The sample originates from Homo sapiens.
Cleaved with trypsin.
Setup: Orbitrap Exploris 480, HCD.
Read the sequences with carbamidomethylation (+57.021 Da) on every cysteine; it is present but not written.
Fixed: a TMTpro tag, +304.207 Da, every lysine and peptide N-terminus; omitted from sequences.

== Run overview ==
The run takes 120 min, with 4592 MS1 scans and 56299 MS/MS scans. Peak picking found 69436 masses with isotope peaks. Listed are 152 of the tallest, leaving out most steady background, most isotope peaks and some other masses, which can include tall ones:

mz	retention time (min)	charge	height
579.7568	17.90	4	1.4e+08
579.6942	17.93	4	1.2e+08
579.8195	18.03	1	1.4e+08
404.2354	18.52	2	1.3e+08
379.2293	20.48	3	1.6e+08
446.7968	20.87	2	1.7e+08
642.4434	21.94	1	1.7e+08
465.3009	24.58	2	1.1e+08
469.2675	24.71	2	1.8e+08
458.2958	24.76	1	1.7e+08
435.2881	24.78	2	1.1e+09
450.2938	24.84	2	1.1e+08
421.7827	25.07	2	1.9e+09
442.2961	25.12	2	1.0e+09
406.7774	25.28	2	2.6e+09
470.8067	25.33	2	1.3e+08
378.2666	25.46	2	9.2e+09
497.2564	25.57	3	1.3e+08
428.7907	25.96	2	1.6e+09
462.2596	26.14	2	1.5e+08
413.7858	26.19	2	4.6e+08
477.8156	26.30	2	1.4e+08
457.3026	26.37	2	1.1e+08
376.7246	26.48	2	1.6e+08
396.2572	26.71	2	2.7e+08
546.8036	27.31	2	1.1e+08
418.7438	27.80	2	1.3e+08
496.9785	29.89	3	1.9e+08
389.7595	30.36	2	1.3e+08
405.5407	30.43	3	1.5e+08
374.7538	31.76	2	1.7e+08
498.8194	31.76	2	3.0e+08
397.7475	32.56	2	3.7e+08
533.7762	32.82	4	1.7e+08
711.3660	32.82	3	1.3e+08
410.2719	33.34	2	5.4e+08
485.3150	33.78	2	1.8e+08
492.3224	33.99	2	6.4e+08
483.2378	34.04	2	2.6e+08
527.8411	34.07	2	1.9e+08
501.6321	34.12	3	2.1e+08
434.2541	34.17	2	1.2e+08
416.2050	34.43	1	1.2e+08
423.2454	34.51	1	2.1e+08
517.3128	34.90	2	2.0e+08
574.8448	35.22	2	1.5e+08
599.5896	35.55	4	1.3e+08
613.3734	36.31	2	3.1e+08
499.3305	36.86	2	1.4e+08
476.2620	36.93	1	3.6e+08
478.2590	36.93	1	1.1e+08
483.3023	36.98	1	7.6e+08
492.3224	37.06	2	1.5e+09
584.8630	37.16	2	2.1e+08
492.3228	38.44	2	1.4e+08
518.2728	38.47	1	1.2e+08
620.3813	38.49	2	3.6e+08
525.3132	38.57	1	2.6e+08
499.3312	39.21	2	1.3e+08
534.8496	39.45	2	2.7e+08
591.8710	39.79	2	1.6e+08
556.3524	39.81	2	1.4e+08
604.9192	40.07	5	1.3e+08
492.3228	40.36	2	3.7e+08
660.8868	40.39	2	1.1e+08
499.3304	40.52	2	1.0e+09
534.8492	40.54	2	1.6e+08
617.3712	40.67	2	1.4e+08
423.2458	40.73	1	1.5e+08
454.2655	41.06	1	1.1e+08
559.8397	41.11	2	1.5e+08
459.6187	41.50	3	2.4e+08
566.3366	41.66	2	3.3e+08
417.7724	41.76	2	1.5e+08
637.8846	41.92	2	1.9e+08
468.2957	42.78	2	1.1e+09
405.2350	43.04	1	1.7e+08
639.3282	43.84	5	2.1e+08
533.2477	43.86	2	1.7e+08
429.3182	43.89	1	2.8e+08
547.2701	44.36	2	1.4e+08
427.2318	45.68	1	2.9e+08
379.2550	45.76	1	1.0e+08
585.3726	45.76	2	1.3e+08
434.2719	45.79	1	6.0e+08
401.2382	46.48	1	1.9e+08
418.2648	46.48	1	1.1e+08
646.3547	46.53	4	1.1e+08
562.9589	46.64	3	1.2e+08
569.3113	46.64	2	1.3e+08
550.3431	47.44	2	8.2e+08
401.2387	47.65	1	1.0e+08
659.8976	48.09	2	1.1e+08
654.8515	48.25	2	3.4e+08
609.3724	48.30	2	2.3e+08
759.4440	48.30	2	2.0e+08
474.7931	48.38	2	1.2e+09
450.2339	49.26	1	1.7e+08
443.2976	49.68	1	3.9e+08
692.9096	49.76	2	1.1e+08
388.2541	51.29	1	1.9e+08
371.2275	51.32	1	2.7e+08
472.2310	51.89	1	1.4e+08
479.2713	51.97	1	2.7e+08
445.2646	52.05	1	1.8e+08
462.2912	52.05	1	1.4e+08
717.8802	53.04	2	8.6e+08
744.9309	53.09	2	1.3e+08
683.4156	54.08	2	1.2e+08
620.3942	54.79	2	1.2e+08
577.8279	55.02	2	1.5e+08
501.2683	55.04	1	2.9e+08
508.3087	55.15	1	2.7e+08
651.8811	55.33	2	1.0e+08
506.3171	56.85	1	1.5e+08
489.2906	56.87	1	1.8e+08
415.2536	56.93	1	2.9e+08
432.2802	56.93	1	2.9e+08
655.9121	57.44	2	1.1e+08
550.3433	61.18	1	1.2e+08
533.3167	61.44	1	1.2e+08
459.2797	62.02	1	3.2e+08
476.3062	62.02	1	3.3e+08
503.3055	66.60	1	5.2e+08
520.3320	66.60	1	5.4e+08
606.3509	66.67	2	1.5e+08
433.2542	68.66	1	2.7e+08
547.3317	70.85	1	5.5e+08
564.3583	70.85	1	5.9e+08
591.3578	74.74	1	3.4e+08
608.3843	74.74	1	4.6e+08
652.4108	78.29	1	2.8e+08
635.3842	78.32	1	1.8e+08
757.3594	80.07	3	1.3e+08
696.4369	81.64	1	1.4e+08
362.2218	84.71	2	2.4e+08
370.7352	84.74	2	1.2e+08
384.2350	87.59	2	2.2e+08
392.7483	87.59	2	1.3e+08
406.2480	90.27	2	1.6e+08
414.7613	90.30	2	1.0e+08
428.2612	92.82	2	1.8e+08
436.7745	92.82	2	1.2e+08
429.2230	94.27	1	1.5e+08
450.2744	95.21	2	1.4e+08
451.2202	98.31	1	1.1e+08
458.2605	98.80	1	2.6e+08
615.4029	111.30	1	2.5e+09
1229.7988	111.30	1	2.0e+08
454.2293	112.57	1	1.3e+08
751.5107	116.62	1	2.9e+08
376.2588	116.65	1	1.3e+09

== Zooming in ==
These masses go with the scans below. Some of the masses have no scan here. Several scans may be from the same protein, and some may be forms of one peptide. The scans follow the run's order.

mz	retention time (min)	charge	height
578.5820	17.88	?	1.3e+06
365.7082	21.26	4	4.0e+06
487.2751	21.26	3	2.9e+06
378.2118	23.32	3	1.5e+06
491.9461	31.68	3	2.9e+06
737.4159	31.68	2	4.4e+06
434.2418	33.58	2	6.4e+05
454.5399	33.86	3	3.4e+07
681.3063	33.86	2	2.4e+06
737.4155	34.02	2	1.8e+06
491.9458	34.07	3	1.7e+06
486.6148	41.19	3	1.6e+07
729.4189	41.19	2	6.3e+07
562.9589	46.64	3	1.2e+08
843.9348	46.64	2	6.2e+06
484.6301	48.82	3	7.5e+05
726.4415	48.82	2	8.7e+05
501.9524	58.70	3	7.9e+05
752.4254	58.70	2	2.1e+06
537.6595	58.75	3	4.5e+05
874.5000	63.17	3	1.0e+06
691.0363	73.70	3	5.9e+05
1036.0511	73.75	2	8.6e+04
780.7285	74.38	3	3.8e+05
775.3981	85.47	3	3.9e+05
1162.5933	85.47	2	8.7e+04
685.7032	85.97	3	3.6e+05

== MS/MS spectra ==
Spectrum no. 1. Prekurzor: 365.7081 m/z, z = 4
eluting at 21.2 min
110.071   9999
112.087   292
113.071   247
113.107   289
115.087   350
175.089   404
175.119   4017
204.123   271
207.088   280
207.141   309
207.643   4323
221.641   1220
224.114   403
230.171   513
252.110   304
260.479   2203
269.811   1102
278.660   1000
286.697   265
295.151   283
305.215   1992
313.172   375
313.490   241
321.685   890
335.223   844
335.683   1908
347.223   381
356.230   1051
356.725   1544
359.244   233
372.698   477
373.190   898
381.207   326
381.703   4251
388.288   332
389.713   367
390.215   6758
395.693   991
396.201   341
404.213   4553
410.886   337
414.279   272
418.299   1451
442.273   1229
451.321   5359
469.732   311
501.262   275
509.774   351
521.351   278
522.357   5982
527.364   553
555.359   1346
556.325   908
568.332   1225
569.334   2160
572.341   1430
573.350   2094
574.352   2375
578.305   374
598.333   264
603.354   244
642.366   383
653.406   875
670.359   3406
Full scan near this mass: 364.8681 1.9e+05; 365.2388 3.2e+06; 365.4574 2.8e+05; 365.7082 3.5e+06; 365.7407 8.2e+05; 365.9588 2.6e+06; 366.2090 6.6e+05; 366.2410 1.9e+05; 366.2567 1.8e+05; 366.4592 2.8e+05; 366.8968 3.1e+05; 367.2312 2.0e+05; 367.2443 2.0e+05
Top candidate: HNNHMAK (confidence 0.99)
Source protein: Creatine kinase B-type (CKB, P12277) (or a close relative)
Fragment assignments:
H immonium: 110.07
y(2): 522.36
y(1): 451.32
b(4)++: 404.21
b(3): 670.36
whole tag: 305.22
b(3)++: 335.68
b(1): 442.27
b(1)++: 221.64
b(4)+++: 269.81
b(2)++: 278.66
internal NH-CO: 224.11
a(3): 642.37
y(6)++: 509.77
b(5)++: 469.73
internal NH: 252.11
y(6)-NH3++: 501.26
a(1): 414.28
b(5)+++: 313.49

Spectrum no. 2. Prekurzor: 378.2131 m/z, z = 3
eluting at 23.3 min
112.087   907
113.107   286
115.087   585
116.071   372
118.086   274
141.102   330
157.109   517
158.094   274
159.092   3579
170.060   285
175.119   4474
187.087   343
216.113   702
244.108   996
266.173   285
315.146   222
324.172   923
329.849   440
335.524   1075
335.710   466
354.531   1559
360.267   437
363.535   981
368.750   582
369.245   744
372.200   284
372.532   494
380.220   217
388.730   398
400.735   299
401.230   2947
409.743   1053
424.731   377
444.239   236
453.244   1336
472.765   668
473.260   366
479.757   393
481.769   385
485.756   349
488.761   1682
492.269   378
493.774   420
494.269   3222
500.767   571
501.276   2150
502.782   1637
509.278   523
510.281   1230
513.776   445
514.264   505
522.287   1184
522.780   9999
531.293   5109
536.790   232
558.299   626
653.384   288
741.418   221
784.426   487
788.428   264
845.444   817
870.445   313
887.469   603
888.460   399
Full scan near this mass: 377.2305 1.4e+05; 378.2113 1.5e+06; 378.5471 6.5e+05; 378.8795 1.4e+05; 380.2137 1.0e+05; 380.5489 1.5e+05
Top candidate: unknown

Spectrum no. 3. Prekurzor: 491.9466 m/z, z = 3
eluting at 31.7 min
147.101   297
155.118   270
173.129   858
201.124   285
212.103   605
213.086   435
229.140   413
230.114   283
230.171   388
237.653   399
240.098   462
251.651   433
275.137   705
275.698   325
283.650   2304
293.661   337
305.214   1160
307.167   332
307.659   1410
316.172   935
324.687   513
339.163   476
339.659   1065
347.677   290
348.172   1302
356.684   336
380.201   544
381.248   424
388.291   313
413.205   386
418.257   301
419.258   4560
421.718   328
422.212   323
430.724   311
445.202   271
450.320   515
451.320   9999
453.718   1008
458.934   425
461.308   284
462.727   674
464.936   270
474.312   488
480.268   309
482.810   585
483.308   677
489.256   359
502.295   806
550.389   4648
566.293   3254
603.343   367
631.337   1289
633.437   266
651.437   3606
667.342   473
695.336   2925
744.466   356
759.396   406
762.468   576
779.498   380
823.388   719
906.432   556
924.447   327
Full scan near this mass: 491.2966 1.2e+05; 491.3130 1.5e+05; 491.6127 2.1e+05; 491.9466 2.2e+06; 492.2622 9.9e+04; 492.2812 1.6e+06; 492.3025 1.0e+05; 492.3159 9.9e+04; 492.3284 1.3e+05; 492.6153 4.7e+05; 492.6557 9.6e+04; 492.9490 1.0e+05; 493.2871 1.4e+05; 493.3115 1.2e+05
Top candidate: NM[+15.9949]EQTVK (confidence 0.99)
Source protein: Myosin-2 (MYH2, Q9UKX2) (or a close relative)
Fragment assignments:
y(1): 451.32
y(2): 550.39
b(1): 419.26
y(3): 651.44
b(2): 566.29
b(3): 695.34
b(3)-CH4SO: 631.34
whole tag: 305.21
internal TV-CO: 173.13
b(2)-CH4SO: 502.30
b(4): 823.39
internal QT-H2O: 212.10
y(4)-NH3: 762.47
b(5)-H2O: 906.43
a(3): 667.34
y(4)-H2O++: 381.25
b(4)-CH4SO: 759.40
y(4): 779.50
b(5): 924.45
y(2)++: 275.70
internal TV: 201.12
internal QT: 230.11

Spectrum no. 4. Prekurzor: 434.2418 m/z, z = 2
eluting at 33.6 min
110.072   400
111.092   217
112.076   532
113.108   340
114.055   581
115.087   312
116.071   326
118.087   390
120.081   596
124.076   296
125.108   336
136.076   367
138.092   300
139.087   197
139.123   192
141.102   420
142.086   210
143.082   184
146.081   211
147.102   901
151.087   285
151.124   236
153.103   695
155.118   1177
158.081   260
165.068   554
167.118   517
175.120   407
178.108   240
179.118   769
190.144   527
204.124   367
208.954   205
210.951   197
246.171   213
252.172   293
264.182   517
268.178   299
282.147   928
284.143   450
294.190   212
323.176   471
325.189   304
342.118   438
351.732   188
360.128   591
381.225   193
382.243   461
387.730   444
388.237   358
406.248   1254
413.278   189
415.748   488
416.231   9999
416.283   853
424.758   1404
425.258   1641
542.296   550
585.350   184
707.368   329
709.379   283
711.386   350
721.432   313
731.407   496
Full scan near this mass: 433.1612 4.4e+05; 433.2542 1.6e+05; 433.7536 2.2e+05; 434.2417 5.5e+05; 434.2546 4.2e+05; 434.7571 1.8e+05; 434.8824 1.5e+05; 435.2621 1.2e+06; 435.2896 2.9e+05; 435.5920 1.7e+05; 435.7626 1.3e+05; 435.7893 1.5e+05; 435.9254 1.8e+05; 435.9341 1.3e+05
Top candidate: no peptide assigned

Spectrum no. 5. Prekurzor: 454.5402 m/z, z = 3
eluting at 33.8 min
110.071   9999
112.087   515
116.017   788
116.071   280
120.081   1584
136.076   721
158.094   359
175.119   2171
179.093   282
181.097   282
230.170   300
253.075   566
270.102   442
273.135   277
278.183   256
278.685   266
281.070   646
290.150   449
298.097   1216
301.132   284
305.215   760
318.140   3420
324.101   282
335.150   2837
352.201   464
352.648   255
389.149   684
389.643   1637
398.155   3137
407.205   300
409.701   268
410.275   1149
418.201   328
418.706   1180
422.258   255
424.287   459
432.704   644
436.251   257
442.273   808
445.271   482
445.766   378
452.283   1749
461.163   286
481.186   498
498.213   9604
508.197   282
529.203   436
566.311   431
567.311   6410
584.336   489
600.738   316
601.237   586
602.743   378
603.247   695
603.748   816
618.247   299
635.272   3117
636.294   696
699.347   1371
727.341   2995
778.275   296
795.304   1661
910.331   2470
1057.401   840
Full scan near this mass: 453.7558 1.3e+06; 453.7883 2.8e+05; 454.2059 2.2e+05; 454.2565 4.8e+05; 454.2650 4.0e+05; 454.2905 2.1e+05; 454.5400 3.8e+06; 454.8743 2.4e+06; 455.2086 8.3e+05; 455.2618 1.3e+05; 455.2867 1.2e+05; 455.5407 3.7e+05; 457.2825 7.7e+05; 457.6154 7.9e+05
Top candidate: FDCHYCR (confidence 0.99)
Source protein: Four and a half LIM domains protein 1 (FHL1, Q13642)
Fragment assignments:
H immonium: 110.07
y(3): 498.21
b(2): 567.31
y(4)++: 318.14
y(5)++: 398.16
y(4): 635.27
b(3): 727.34
y(2): 335.15
y(6): 910.33
y(1): 175.12
b(1): 452.28
y(5): 795.30
y(5)-NH3++: 389.64
F immonium: 120.08
a(3): 699.35
internal CH: 298.10
whole tag: 305.22
Y immonium: 136.08
b(4)++: 432.70
R-NH3 immonium: 112.09
y(3)-NH3: 481.19
a(1): 424.29
internal CH-CO: 270.10
y(1)-NH3: 158.09
y(4)-NH3: 618.25
y(5)-NH3: 778.28
internal CHY: 461.16
internal HY: 301.13
internal YC: 324.10
internal HY-CO: 273.14

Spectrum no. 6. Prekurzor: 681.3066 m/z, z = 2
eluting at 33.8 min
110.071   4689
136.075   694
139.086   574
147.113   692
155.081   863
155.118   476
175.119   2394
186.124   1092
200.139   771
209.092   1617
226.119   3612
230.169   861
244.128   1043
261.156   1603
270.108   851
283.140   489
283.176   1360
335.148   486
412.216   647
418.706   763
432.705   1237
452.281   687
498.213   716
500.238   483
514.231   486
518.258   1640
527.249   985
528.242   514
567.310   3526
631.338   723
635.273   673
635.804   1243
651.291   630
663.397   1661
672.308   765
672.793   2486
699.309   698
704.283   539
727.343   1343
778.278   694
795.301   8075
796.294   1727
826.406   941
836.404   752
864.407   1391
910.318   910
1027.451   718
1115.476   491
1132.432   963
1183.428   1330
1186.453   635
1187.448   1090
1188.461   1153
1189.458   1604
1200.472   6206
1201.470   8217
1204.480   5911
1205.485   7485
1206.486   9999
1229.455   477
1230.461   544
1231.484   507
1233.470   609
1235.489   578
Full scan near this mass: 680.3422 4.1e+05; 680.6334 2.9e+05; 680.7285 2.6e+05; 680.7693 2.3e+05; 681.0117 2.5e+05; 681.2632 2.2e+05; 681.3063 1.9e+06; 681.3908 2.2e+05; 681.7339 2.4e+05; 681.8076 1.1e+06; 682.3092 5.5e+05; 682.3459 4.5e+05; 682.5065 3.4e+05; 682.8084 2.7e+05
The same neutral mass as scan 5, in a different charge state and at about the same time. Shared peaks include scan 5's b(3), b(4)++, y(1), y(2), y(3), y(4), y(5) and y(6).
Top candidate: FDCHYCR (confidence 0.99)
Source protein: Four and a half LIM domains protein 1 (FHL1, Q13642)
Fragment assignments:
y(5): 795.30
H immonium: 110.07
b(2): 567.31
precursor-NH3++: 672.79
y(1): 175.12
y(5) isotope: 796.29
b(4): 864.41
b(3): 727.34
b(4)++: 432.71
y(6): 910.32
precursor-H2O++: 672.31
a(4): 836.40
b(5): 1027.45
y(3): 498.21
Y immonium: 136.08
y(5)-NH3: 778.28
b(1): 452.28
y(4): 635.27
y(2): 335.15
b(5)++: 514.23

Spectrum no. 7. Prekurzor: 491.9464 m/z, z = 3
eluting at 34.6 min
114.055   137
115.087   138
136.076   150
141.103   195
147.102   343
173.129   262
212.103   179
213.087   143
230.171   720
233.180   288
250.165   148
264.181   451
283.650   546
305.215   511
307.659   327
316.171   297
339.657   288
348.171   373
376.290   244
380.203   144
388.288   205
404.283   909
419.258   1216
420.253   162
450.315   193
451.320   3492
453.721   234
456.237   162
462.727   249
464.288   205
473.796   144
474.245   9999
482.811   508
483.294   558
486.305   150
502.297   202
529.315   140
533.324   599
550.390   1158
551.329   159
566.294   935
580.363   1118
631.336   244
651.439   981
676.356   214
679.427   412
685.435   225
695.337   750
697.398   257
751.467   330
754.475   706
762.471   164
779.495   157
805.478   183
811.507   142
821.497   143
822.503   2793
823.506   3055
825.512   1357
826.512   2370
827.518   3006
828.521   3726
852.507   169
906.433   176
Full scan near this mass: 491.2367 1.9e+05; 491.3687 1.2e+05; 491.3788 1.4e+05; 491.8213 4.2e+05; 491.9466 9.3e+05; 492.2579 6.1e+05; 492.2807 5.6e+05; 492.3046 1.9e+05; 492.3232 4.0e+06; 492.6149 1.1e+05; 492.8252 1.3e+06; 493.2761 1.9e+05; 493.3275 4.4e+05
The same precursor as scan 3, but 3 min later. Shared peaks include that scan's b(1), b(2), b(3), y(1), y(2), y(3) and y(4).
Top candidate: NM[+15.9949]EQTVK (confidence 0.99)
Source protein: Myosin-2 (MYH2, Q9UKX2) (or a close relative)
Fragment assignments:
y(1): 451.32
b(1): 419.26
y(2): 550.39
y(3): 651.44
b(2): 566.29
b(3): 695.34
whole tag: 305.22
b(3)-CH4SO: 631.34
b(2)-CH4SO: 502.30
b(5)-H2O: 906.43
y(4)-NH3: 762.47
y(4): 779.50

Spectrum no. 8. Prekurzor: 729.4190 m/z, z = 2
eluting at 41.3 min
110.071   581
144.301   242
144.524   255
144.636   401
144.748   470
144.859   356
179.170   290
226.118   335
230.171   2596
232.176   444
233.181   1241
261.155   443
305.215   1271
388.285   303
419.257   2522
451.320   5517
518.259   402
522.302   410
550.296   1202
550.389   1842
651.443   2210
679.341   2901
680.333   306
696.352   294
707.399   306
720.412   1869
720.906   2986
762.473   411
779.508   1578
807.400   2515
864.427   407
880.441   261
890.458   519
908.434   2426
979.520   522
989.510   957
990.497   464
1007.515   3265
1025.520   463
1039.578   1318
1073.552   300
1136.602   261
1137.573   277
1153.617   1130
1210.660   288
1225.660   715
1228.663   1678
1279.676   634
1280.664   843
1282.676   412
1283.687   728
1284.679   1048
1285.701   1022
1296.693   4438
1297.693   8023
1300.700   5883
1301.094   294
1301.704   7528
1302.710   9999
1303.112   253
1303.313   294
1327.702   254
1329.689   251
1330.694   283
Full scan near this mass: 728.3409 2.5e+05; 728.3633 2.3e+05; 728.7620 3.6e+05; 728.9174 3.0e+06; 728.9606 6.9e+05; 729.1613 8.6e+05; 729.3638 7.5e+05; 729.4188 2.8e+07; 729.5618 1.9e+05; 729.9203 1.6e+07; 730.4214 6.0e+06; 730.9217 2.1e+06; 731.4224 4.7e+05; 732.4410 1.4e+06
Relative to scan 7, the neutral mass is about 15.99 Da lighter. The peaks in common include that scan's b(1), y(1), y(2) and y(3). Shifted by that mass: scan 7's b(2) to 550.30, b(3) to 679.34.
Top candidate: NMEQTVK (confidence 0.99)
Source protein: Myosin-2 (MYH2, Q9UKX2) (or a close relative)
Fragment assignments:
y(1): 451.32
b(6): 1007.52
precursor-NH3++: 720.91
b(3): 679.34
b(1): 419.26
b(4): 807.40
y(3): 651.44
precursor-H2O++: 720.41
y(2): 550.39
y(6): 1039.58
whole tag: 305.22
b(2): 550.30
b(6)-H2O: 989.51
a(6): 979.52
b(6)-NH3: 990.50
y(4)-NH3: 762.47
a(2): 522.30
b(3) isotope: 680.33

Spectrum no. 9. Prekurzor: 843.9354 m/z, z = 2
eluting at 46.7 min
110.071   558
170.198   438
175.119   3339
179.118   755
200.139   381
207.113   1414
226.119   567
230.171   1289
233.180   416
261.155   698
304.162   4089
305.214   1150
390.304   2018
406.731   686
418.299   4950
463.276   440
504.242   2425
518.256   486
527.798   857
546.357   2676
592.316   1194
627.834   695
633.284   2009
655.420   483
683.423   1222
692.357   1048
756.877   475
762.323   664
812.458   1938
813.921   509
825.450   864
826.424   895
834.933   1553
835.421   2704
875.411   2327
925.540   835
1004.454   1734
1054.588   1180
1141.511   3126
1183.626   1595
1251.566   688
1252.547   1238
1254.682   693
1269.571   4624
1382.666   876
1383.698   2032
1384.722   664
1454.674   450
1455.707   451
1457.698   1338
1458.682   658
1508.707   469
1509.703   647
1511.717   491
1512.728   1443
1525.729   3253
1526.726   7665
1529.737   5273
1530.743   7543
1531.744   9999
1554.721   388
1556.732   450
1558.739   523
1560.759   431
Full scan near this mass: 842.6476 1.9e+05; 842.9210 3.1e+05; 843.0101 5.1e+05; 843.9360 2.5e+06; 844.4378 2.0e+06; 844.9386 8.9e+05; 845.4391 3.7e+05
Top candidate: LQHELEEAEER (confidence 0.50); or IQHELEEAEER (confidence 0.50)
Leucine and isoleucine cannot be told apart here.
Source protein: Myosin-2 (MYH2, Q9UKX2) (or a close relative)
Fragment assignments (top candidate):
b(1): 418.30
y(10): 1269.57
y(2): 304.16
y(1): 175.12
y(9): 1141.51
precursor-NH3++: 835.42
b(2): 546.36
y(4): 504.24
y(7): 875.41
b(9): 1383.70
a(1): 390.30
y(5): 633.28
b(4): 812.46
y(8): 1004.45
b(7): 1183.63
precursor-H2O++: 834.93
y(10)-NH3: 1252.55
b(3): 683.42
b(7)++: 592.32
b(6): 1054.59
whole tag: 305.21
b(9)++: 692.36
b(6)++: 527.80
b(5): 925.54
b(8)++: 627.83
b(8): 1254.68
y(10)-H2O: 1251.57
y(6): 762.32
b(9) isotope: 1384.72
H immonium: 110.07
a(3): 655.42
b(10)++: 756.88
b(5)++: 463.28

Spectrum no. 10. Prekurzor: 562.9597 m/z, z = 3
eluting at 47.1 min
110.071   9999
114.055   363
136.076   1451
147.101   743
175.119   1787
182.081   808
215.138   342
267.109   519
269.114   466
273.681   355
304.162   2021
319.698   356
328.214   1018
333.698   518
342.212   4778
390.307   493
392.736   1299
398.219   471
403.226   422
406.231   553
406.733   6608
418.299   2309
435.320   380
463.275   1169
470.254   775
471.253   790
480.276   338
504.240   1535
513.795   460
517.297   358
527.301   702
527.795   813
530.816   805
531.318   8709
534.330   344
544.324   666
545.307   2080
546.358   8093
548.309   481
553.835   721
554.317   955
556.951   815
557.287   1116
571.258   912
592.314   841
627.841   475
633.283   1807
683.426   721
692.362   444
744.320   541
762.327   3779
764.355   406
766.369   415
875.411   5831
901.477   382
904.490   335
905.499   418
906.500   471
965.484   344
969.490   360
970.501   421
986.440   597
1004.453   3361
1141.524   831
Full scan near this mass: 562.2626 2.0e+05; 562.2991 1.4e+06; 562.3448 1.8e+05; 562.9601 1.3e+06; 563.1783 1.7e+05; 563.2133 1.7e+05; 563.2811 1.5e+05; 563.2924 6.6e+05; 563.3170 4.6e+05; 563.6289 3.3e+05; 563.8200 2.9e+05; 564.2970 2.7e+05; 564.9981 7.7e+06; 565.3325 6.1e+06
Top candidate: LQHELEEAEER (confidence 0.50); or IQHELEEAEER (confidence 0.50)
Leucine and isoleucine cannot be told apart here.
Source protein: Myosin-2 (MYH2, Q9UKX2) (or a close relative)
Fragment assignments (top candidate):
H immonium: 110.07
b(2): 546.36
b(4)++: 406.73
y(7): 875.41
b(3)++: 342.21
y(6): 762.33
y(8): 1004.45
b(1): 418.30
y(2): 304.16
y(5): 633.28
y(1): 175.12
y(4): 504.24
b(5)++: 463.28
precursor-NH3+++: 557.29
y(9)++: 571.26
b(7)++: 592.31
y(9): 1141.52
precursor-H2O+++: 556.95
b(6)++: 527.80
y(8)-H2O: 986.44
y(6)-H2O: 744.32
internal HE: 267.11
b(3)-NH3++: 333.70
a(1): 390.31
b(8)++: 627.84
b(4)-NH3++: 398.22
b(9)++: 692.36

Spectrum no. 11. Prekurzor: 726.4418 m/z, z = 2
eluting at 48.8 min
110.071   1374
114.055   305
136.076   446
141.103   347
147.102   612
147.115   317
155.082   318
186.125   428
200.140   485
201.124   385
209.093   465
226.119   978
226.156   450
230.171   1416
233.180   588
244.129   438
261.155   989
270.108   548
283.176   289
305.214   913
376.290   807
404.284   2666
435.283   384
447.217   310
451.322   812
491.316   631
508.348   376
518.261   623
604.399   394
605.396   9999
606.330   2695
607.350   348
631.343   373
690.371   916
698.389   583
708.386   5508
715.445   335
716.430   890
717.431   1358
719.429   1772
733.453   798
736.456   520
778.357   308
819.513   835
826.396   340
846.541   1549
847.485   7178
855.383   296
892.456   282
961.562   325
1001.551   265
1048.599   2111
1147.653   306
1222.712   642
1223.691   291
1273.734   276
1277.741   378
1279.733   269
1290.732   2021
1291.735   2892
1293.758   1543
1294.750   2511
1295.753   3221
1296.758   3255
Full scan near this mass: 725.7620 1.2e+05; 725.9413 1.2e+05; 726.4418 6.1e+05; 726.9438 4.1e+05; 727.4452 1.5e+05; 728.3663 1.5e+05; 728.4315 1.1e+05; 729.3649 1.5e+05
Top candidate: VSDLQPGK (confidence 0.99)
Source protein: Myomesin-3 (MYOM3, Q5VTT5)
Fragment assignments:
y(3): 605.40
b(5): 847.49
b(1): 404.28
y(7): 1048.60
b(4): 719.43
y(5): 846.54
precursor-H2O++: 717.43
internal QP: 226.12
whole tag: 305.21
y(4)-NH3: 716.43
y(1): 451.32
a(1): 376.29
y(4): 733.45
b(2): 491.32
y(2): 508.35
y(4)-H2O: 715.45
y(6): 961.56
internal PG: 155.08
b(7): 1001.55

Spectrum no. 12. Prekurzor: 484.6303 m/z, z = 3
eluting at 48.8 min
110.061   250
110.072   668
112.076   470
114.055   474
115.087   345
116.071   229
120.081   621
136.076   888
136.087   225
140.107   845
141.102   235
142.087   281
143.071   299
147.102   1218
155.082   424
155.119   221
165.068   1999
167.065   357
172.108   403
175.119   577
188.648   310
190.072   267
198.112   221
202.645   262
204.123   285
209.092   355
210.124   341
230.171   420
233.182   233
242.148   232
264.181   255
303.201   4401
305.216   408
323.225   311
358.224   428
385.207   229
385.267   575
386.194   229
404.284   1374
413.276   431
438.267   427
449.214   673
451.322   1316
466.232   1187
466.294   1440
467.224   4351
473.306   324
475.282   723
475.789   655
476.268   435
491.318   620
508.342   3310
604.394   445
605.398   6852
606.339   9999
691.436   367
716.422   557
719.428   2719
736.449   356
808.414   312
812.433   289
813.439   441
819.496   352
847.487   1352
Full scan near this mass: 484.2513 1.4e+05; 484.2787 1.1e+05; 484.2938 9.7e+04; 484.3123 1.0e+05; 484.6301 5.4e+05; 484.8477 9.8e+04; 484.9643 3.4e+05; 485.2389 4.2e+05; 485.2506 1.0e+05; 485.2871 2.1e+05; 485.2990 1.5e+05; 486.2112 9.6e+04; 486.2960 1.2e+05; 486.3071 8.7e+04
Same neutral mass as scan 11, in a different charge state and at about the same time. The peaks in common include that scan's b(1), b(2), b(4), b(5), y(1), y(2) and y(3).
Top candidate: VSDLQPGK (confidence 0.99)
Source protein: Myomesin-3 (MYOM3, Q5VTT5)
Fragment assignments:
b(3): 606.34
y(3): 605.40
y(3)++: 303.20
y(2): 508.34
b(4): 719.43
b(1): 404.28
b(5): 847.49
y(1): 451.32
b(2): 491.32
y(4)-NH3: 716.42
internal PG: 155.08
whole tag: 305.22
a(4): 691.44
a(5): 819.50
b(2)-H2O: 473.31
internal LQ: 242.15

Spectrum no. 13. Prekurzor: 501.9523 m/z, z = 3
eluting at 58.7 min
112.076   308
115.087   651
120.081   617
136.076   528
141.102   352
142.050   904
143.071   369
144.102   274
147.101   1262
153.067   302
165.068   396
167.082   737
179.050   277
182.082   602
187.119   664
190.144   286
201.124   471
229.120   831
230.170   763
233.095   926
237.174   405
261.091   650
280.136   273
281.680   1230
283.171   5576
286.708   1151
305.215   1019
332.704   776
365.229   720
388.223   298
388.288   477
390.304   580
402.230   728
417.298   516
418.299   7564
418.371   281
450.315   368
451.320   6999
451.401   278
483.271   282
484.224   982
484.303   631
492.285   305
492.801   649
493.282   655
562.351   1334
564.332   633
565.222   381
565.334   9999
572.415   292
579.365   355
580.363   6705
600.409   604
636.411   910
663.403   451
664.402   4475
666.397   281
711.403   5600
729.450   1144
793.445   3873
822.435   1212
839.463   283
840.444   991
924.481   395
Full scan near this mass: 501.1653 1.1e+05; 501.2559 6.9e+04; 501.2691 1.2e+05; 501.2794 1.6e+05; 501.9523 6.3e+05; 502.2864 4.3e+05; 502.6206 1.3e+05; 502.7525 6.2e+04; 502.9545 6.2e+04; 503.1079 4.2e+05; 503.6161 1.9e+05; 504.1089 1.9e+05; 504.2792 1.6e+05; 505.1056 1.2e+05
Top candidate: LM[+15.9949]VEMEK (confidence 0.99)
Source protein: Creatine kinase M-type (CKM, P06732)
Fragment assignments:
b(2): 565.33
b(1): 418.30
y(1): 451.32
y(2): 580.36
y(3): 711.40
b(3): 664.40
b(4): 793.45
y(2)-H2O: 562.35
y(2)-H2O++: 281.68
y(4)-H2O: 822.44
b(4)-CH4SO: 729.45
whole tag: 305.22
y(4): 840.44
internal EM-CO: 233.10
a(3): 636.41
internal VE: 229.12
internal EM: 261.09
b(3)-CH4SO: 600.41
a(1): 390.30
internal VE-CO: 201.12
b(5): 924.48

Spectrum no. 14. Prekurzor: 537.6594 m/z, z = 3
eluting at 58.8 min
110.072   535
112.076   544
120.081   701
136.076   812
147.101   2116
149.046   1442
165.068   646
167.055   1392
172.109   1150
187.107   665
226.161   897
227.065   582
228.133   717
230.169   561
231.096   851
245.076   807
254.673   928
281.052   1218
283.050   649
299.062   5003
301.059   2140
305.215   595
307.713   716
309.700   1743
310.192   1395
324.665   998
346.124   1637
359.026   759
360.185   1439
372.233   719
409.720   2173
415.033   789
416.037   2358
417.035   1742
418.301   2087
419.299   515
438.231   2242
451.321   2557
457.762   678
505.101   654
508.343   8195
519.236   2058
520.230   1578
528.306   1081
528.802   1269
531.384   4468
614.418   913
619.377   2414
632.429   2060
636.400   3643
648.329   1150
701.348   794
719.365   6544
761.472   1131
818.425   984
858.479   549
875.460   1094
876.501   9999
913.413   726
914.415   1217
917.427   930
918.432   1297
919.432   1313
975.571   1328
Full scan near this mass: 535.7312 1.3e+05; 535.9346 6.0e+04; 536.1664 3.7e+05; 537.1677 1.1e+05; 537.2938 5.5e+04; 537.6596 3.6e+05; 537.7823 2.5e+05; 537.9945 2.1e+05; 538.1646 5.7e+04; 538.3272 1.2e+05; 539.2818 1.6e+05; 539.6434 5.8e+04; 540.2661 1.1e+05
Top candidate: unknown

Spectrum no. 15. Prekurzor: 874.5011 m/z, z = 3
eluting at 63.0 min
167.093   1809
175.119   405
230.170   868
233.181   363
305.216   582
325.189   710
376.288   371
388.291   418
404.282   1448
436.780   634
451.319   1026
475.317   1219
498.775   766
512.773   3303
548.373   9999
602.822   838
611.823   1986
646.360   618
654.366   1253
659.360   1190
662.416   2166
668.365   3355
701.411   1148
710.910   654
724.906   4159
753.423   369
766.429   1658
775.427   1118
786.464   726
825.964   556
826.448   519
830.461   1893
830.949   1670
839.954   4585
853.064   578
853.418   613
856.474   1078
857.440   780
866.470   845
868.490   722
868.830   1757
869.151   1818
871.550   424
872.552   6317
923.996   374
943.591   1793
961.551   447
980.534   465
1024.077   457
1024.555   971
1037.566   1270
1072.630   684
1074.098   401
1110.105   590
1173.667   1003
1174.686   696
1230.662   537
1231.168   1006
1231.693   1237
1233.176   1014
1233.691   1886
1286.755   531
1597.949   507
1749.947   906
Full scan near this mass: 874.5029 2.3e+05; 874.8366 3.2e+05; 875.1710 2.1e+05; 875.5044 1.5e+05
Top candidate: not identified

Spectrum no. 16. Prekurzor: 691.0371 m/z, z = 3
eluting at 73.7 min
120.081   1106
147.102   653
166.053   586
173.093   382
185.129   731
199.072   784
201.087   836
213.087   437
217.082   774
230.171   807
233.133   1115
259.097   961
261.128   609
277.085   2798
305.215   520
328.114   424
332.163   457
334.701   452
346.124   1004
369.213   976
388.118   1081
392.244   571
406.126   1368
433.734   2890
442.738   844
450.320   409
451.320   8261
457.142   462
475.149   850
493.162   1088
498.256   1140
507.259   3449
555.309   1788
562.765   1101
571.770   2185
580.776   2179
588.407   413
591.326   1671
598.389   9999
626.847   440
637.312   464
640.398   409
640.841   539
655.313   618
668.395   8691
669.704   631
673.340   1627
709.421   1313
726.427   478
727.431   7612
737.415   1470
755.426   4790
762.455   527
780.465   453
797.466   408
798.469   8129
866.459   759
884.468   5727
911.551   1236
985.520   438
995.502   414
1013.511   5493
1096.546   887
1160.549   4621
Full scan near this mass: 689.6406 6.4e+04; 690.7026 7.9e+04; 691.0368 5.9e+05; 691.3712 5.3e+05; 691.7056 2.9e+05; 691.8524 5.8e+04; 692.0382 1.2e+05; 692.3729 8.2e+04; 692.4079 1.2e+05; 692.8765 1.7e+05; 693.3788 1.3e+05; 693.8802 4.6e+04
Top candidate: SYLSEEM[+15.9949]IAEFK (confidence 0.99)
Source protein: Troponin C, skeletal muscle (TNNC2, P02585)
Fragment assignments:
y(2): 598.39
b(3): 668.40
y(1): 451.32
y(4): 798.47
y(3): 727.43
b(5): 884.47
b(6): 1013.51
b(4): 755.43
b(7): 1160.55
internal EM[+15.9949]: 277.09
b(2): 555.31
b(4)-H2O: 737.42
internal EEM[+15.9949]: 406.13
y(3)-H2O: 709.42
y(5): 911.55
internal M[+15.9949]I-CO: 233.13
F immonium: 120.08
internal SEEM[+15.9949]: 493.16
internal EEM[+15.9949]-H2O: 388.12
internal SEE: 346.12
internal EE: 259.10
b(7)-CH4SO: 1096.55
internal AE: 201.09
internal SE-H2O: 199.07
internal SE: 217.08
b(5)-H2O: 866.46
internal IA: 185.13
precursor-CH4SO+++: 669.70
internal M[+15.9949]I: 261.13
b(1): 392.24
whole tag: 305.22
internal M[+15.9949]IA: 332.16
y(4)-H2O: 780.47
a(6): 985.52
internal SEE-H2O: 328.11
b(6)-H2O: 995.50
a(3): 640.40
internal AE-CO: 173.09

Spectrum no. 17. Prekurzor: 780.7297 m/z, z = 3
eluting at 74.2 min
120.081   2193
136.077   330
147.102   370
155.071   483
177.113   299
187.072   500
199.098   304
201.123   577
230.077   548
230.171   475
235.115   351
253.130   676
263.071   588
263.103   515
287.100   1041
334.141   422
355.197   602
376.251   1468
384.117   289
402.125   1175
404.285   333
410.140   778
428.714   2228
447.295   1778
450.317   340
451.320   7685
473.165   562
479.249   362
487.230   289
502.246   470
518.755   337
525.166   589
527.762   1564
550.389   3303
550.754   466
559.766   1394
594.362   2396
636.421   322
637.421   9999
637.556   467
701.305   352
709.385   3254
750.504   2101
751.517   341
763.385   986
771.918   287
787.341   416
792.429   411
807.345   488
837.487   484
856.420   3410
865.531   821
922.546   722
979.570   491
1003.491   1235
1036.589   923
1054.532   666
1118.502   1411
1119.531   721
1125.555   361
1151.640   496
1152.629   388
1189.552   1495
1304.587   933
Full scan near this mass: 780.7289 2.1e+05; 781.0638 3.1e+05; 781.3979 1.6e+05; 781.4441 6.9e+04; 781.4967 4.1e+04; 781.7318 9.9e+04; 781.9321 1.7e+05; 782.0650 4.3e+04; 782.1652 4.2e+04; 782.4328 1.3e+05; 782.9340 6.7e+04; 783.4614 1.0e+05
Top candidate: AAFDM[+15.9949]FDADGGGDISVK (confidence 0.99)
Source protein: Troponin C, skeletal muscle (TNNC2, P02585)
Fragment assignments:
y(3): 637.42
y(1): 451.32
b(5): 856.42
y(2): 550.39
b(4): 709.39
b(3): 594.36
F immonium: 120.08
y(4): 750.50
b(2): 447.30
b(8): 1189.55
b(1): 376.25
b(7): 1118.50
b(6): 1003.49
internal DGGG: 287.10
b(9): 1304.59
y(8): 1036.59
y(5): 865.53
internal FDM[+15.9949]: 410.14
y(6): 922.55
internal DM[+15.9949]FD: 525.17
internal DM[+15.9949]: 263.07
internal IS: 201.12
internal DGG: 230.08
internal FD: 263.10
internal DA: 187.07
y(9): 1151.64
y(7): 979.57
internal AFD: 334.14
b(5)-CH4SO: 792.43
y(9) isotope: 1152.63
b(8)-CH4SO: 1125.56
y(4) isotope: 751.52

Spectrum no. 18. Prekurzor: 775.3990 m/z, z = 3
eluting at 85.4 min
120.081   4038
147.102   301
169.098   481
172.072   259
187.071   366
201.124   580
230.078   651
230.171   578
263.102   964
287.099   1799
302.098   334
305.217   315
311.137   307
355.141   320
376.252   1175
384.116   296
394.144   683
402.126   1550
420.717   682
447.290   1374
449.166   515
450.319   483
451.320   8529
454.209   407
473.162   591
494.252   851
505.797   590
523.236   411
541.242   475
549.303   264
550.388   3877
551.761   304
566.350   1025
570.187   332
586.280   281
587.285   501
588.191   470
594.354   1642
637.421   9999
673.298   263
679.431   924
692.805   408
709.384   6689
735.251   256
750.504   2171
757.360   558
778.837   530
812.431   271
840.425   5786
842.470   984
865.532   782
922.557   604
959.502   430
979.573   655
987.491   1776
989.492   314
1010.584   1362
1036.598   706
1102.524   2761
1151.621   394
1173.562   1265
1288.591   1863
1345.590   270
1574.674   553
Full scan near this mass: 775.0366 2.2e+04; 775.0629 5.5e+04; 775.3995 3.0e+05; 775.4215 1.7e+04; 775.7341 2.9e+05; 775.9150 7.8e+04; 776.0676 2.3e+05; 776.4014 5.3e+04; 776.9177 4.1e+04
Compared with scan 17, this peptide measures about 15.99 Da lighter. Shared peaks include that scan's y(2), y(3), y(4), y(5), y(6), y(7), y(8) and y(9). Shifted by that mass: scan 17's b(5) to 840.43, b(6) to 987.49, b(7) to 1102.52, b(8) to 1173.56, b(9) to 1288.59.
Top candidate: AAFDMFDADGGGDISVK (confidence 0.99)
Source protein: Troponin C, skeletal muscle (TNNC2, P02585)
Fragment assignments:
y(3): 637.42
y(1): 451.32
b(4): 709.38
b(5): 840.43
F immonium: 120.08
y(2): 550.39
b(7): 1102.52
y(4): 750.50
b(9): 1288.59
internal DGGG: 287.10
b(6): 987.49
b(3): 594.35
b(2): 447.29
b(8): 1173.56
b(1): 376.25
internal FD: 263.10
y(5): 865.53
y(8): 1036.60
internal FDM: 394.14
y(7): 979.57
internal DGG: 230.08
y(6): 922.56
internal IS: 201.12
b(13): 1574.67
internal FDAD: 449.17
a(6): 959.50
y(9): 1151.62
internal DA: 187.07
internal DAD: 302.10
whole tag: 305.22
a(5): 812.43
internal GGG: 172.07

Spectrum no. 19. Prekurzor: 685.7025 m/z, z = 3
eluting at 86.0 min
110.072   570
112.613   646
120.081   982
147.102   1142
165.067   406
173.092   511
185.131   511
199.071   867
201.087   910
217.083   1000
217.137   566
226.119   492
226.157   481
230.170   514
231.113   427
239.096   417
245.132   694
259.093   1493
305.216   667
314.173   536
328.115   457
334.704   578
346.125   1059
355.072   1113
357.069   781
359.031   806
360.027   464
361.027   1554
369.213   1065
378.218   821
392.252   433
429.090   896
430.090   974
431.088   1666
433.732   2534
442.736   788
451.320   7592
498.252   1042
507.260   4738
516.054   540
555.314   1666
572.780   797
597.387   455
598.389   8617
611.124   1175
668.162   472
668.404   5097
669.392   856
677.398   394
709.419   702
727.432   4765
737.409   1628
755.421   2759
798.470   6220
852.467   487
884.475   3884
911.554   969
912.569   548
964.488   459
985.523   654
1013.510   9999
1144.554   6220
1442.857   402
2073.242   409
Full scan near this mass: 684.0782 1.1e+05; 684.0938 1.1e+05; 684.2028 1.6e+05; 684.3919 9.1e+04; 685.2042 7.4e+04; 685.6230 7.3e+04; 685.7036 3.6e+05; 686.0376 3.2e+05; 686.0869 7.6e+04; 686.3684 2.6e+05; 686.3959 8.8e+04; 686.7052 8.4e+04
Relative to scan 16, the neutral mass is about 16.00 Da lighter. Recurring here: that scan's b(4), b(5), b(6), y(1), y(2), y(3), y(4) and y(5). Shifted by that mass: scan 16's b(7) to 1144.55.
Top candidate: SYLSEEMIAEFK (confidence 0.99)
Source protein: Troponin C, skeletal muscle (TNNC2, P02585)
Fragment assignments:
b(6): 1013.51
y(2): 598.39
y(1): 451.32
y(4): 798.47
b(7): 1144.55
b(3): 668.40
y(3): 727.43
b(5): 884.48
b(4): 755.42
b(2): 555.31
b(4)-H2O: 737.41
internal EE: 259.09
internal SEE: 346.13
internal SE: 217.08
F immonium: 120.08
y(5): 911.55
internal AE: 201.09
internal SE-H2O: 199.07
y(3)-H2O: 709.42
internal MI: 245.13
whole tag: 305.22
a(6): 985.52
internal MI-CO: 217.14
y(5) isotope: 912.57
internal IAE: 314.17
internal IA: 185.13
internal AE-CO: 173.09
internal SEE-H2O: 328.12
b(1): 392.25

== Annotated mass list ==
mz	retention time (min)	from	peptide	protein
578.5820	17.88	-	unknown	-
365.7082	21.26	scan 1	HNNHMAK	CKB (or a close relative)
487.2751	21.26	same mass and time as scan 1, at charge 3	HNNHMAK	CKB (or a close relative)
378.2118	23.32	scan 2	unknown	-
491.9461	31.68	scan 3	NM[+15.9949]EQTVK	MYH2 (or a close relative)
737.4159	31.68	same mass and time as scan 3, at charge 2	NM[+15.9949]EQTVK	MYH2 (or a close relative)
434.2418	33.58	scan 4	unknown	-
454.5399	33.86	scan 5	FDCHYCR	FHL1
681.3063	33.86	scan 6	FDCHYCR	FHL1
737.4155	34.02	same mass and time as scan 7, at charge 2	NM[+15.9949]EQTVK	MYH2 (or a close relative)
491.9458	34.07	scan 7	NM[+15.9949]EQTVK	MYH2 (or a close relative)
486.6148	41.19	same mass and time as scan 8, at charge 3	NMEQTVK	MYH2 (or a close relative)
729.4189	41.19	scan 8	NMEQTVK	MYH2 (or a close relative)
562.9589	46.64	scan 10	LQHELEEAEER (I or L uncertain)	MYH2 (or a close relative)
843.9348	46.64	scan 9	LQHELEEAEER (I or L uncertain)	MYH2 (or a close relative)
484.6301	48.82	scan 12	VSDLQPGK	MYOM3
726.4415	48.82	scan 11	VSDLQPGK	MYOM3
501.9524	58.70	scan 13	LM[+15.9949]VEMEK	CKM
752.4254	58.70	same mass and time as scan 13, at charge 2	LM[+15.9949]VEMEK	CKM
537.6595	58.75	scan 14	unknown	-
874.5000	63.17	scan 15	unknown	-
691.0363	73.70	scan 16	SYLSEEM[+15.9949]IAEFK	TNNC2
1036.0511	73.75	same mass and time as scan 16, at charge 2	SYLSEEM[+15.9949]IAEFK	TNNC2
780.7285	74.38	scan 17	AAFDM[+15.9949]FDADGGGDISVK	TNNC2
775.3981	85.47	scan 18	AAFDMFDADGGGDISVK	TNNC2
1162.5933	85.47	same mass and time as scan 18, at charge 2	AAFDMFDADGGGDISVK	TNNC2
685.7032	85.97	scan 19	SYLSEEMIAEFK	TNNC2

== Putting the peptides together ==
- Scans 3, 7, 8, 9 and 10: 2 peptides of Myosin-2 (MYH2, Q9UKX2). These scans cover residues 1791-1797 and 1905-1915 of its 1941 residues. Each could also come from a close relative.
- Scans 16, 17, 18 and 19: 2 peptides of Troponin C, skeletal muscle (TNNC2, P02585). These scans cover residues 10-38 of its 160 residues.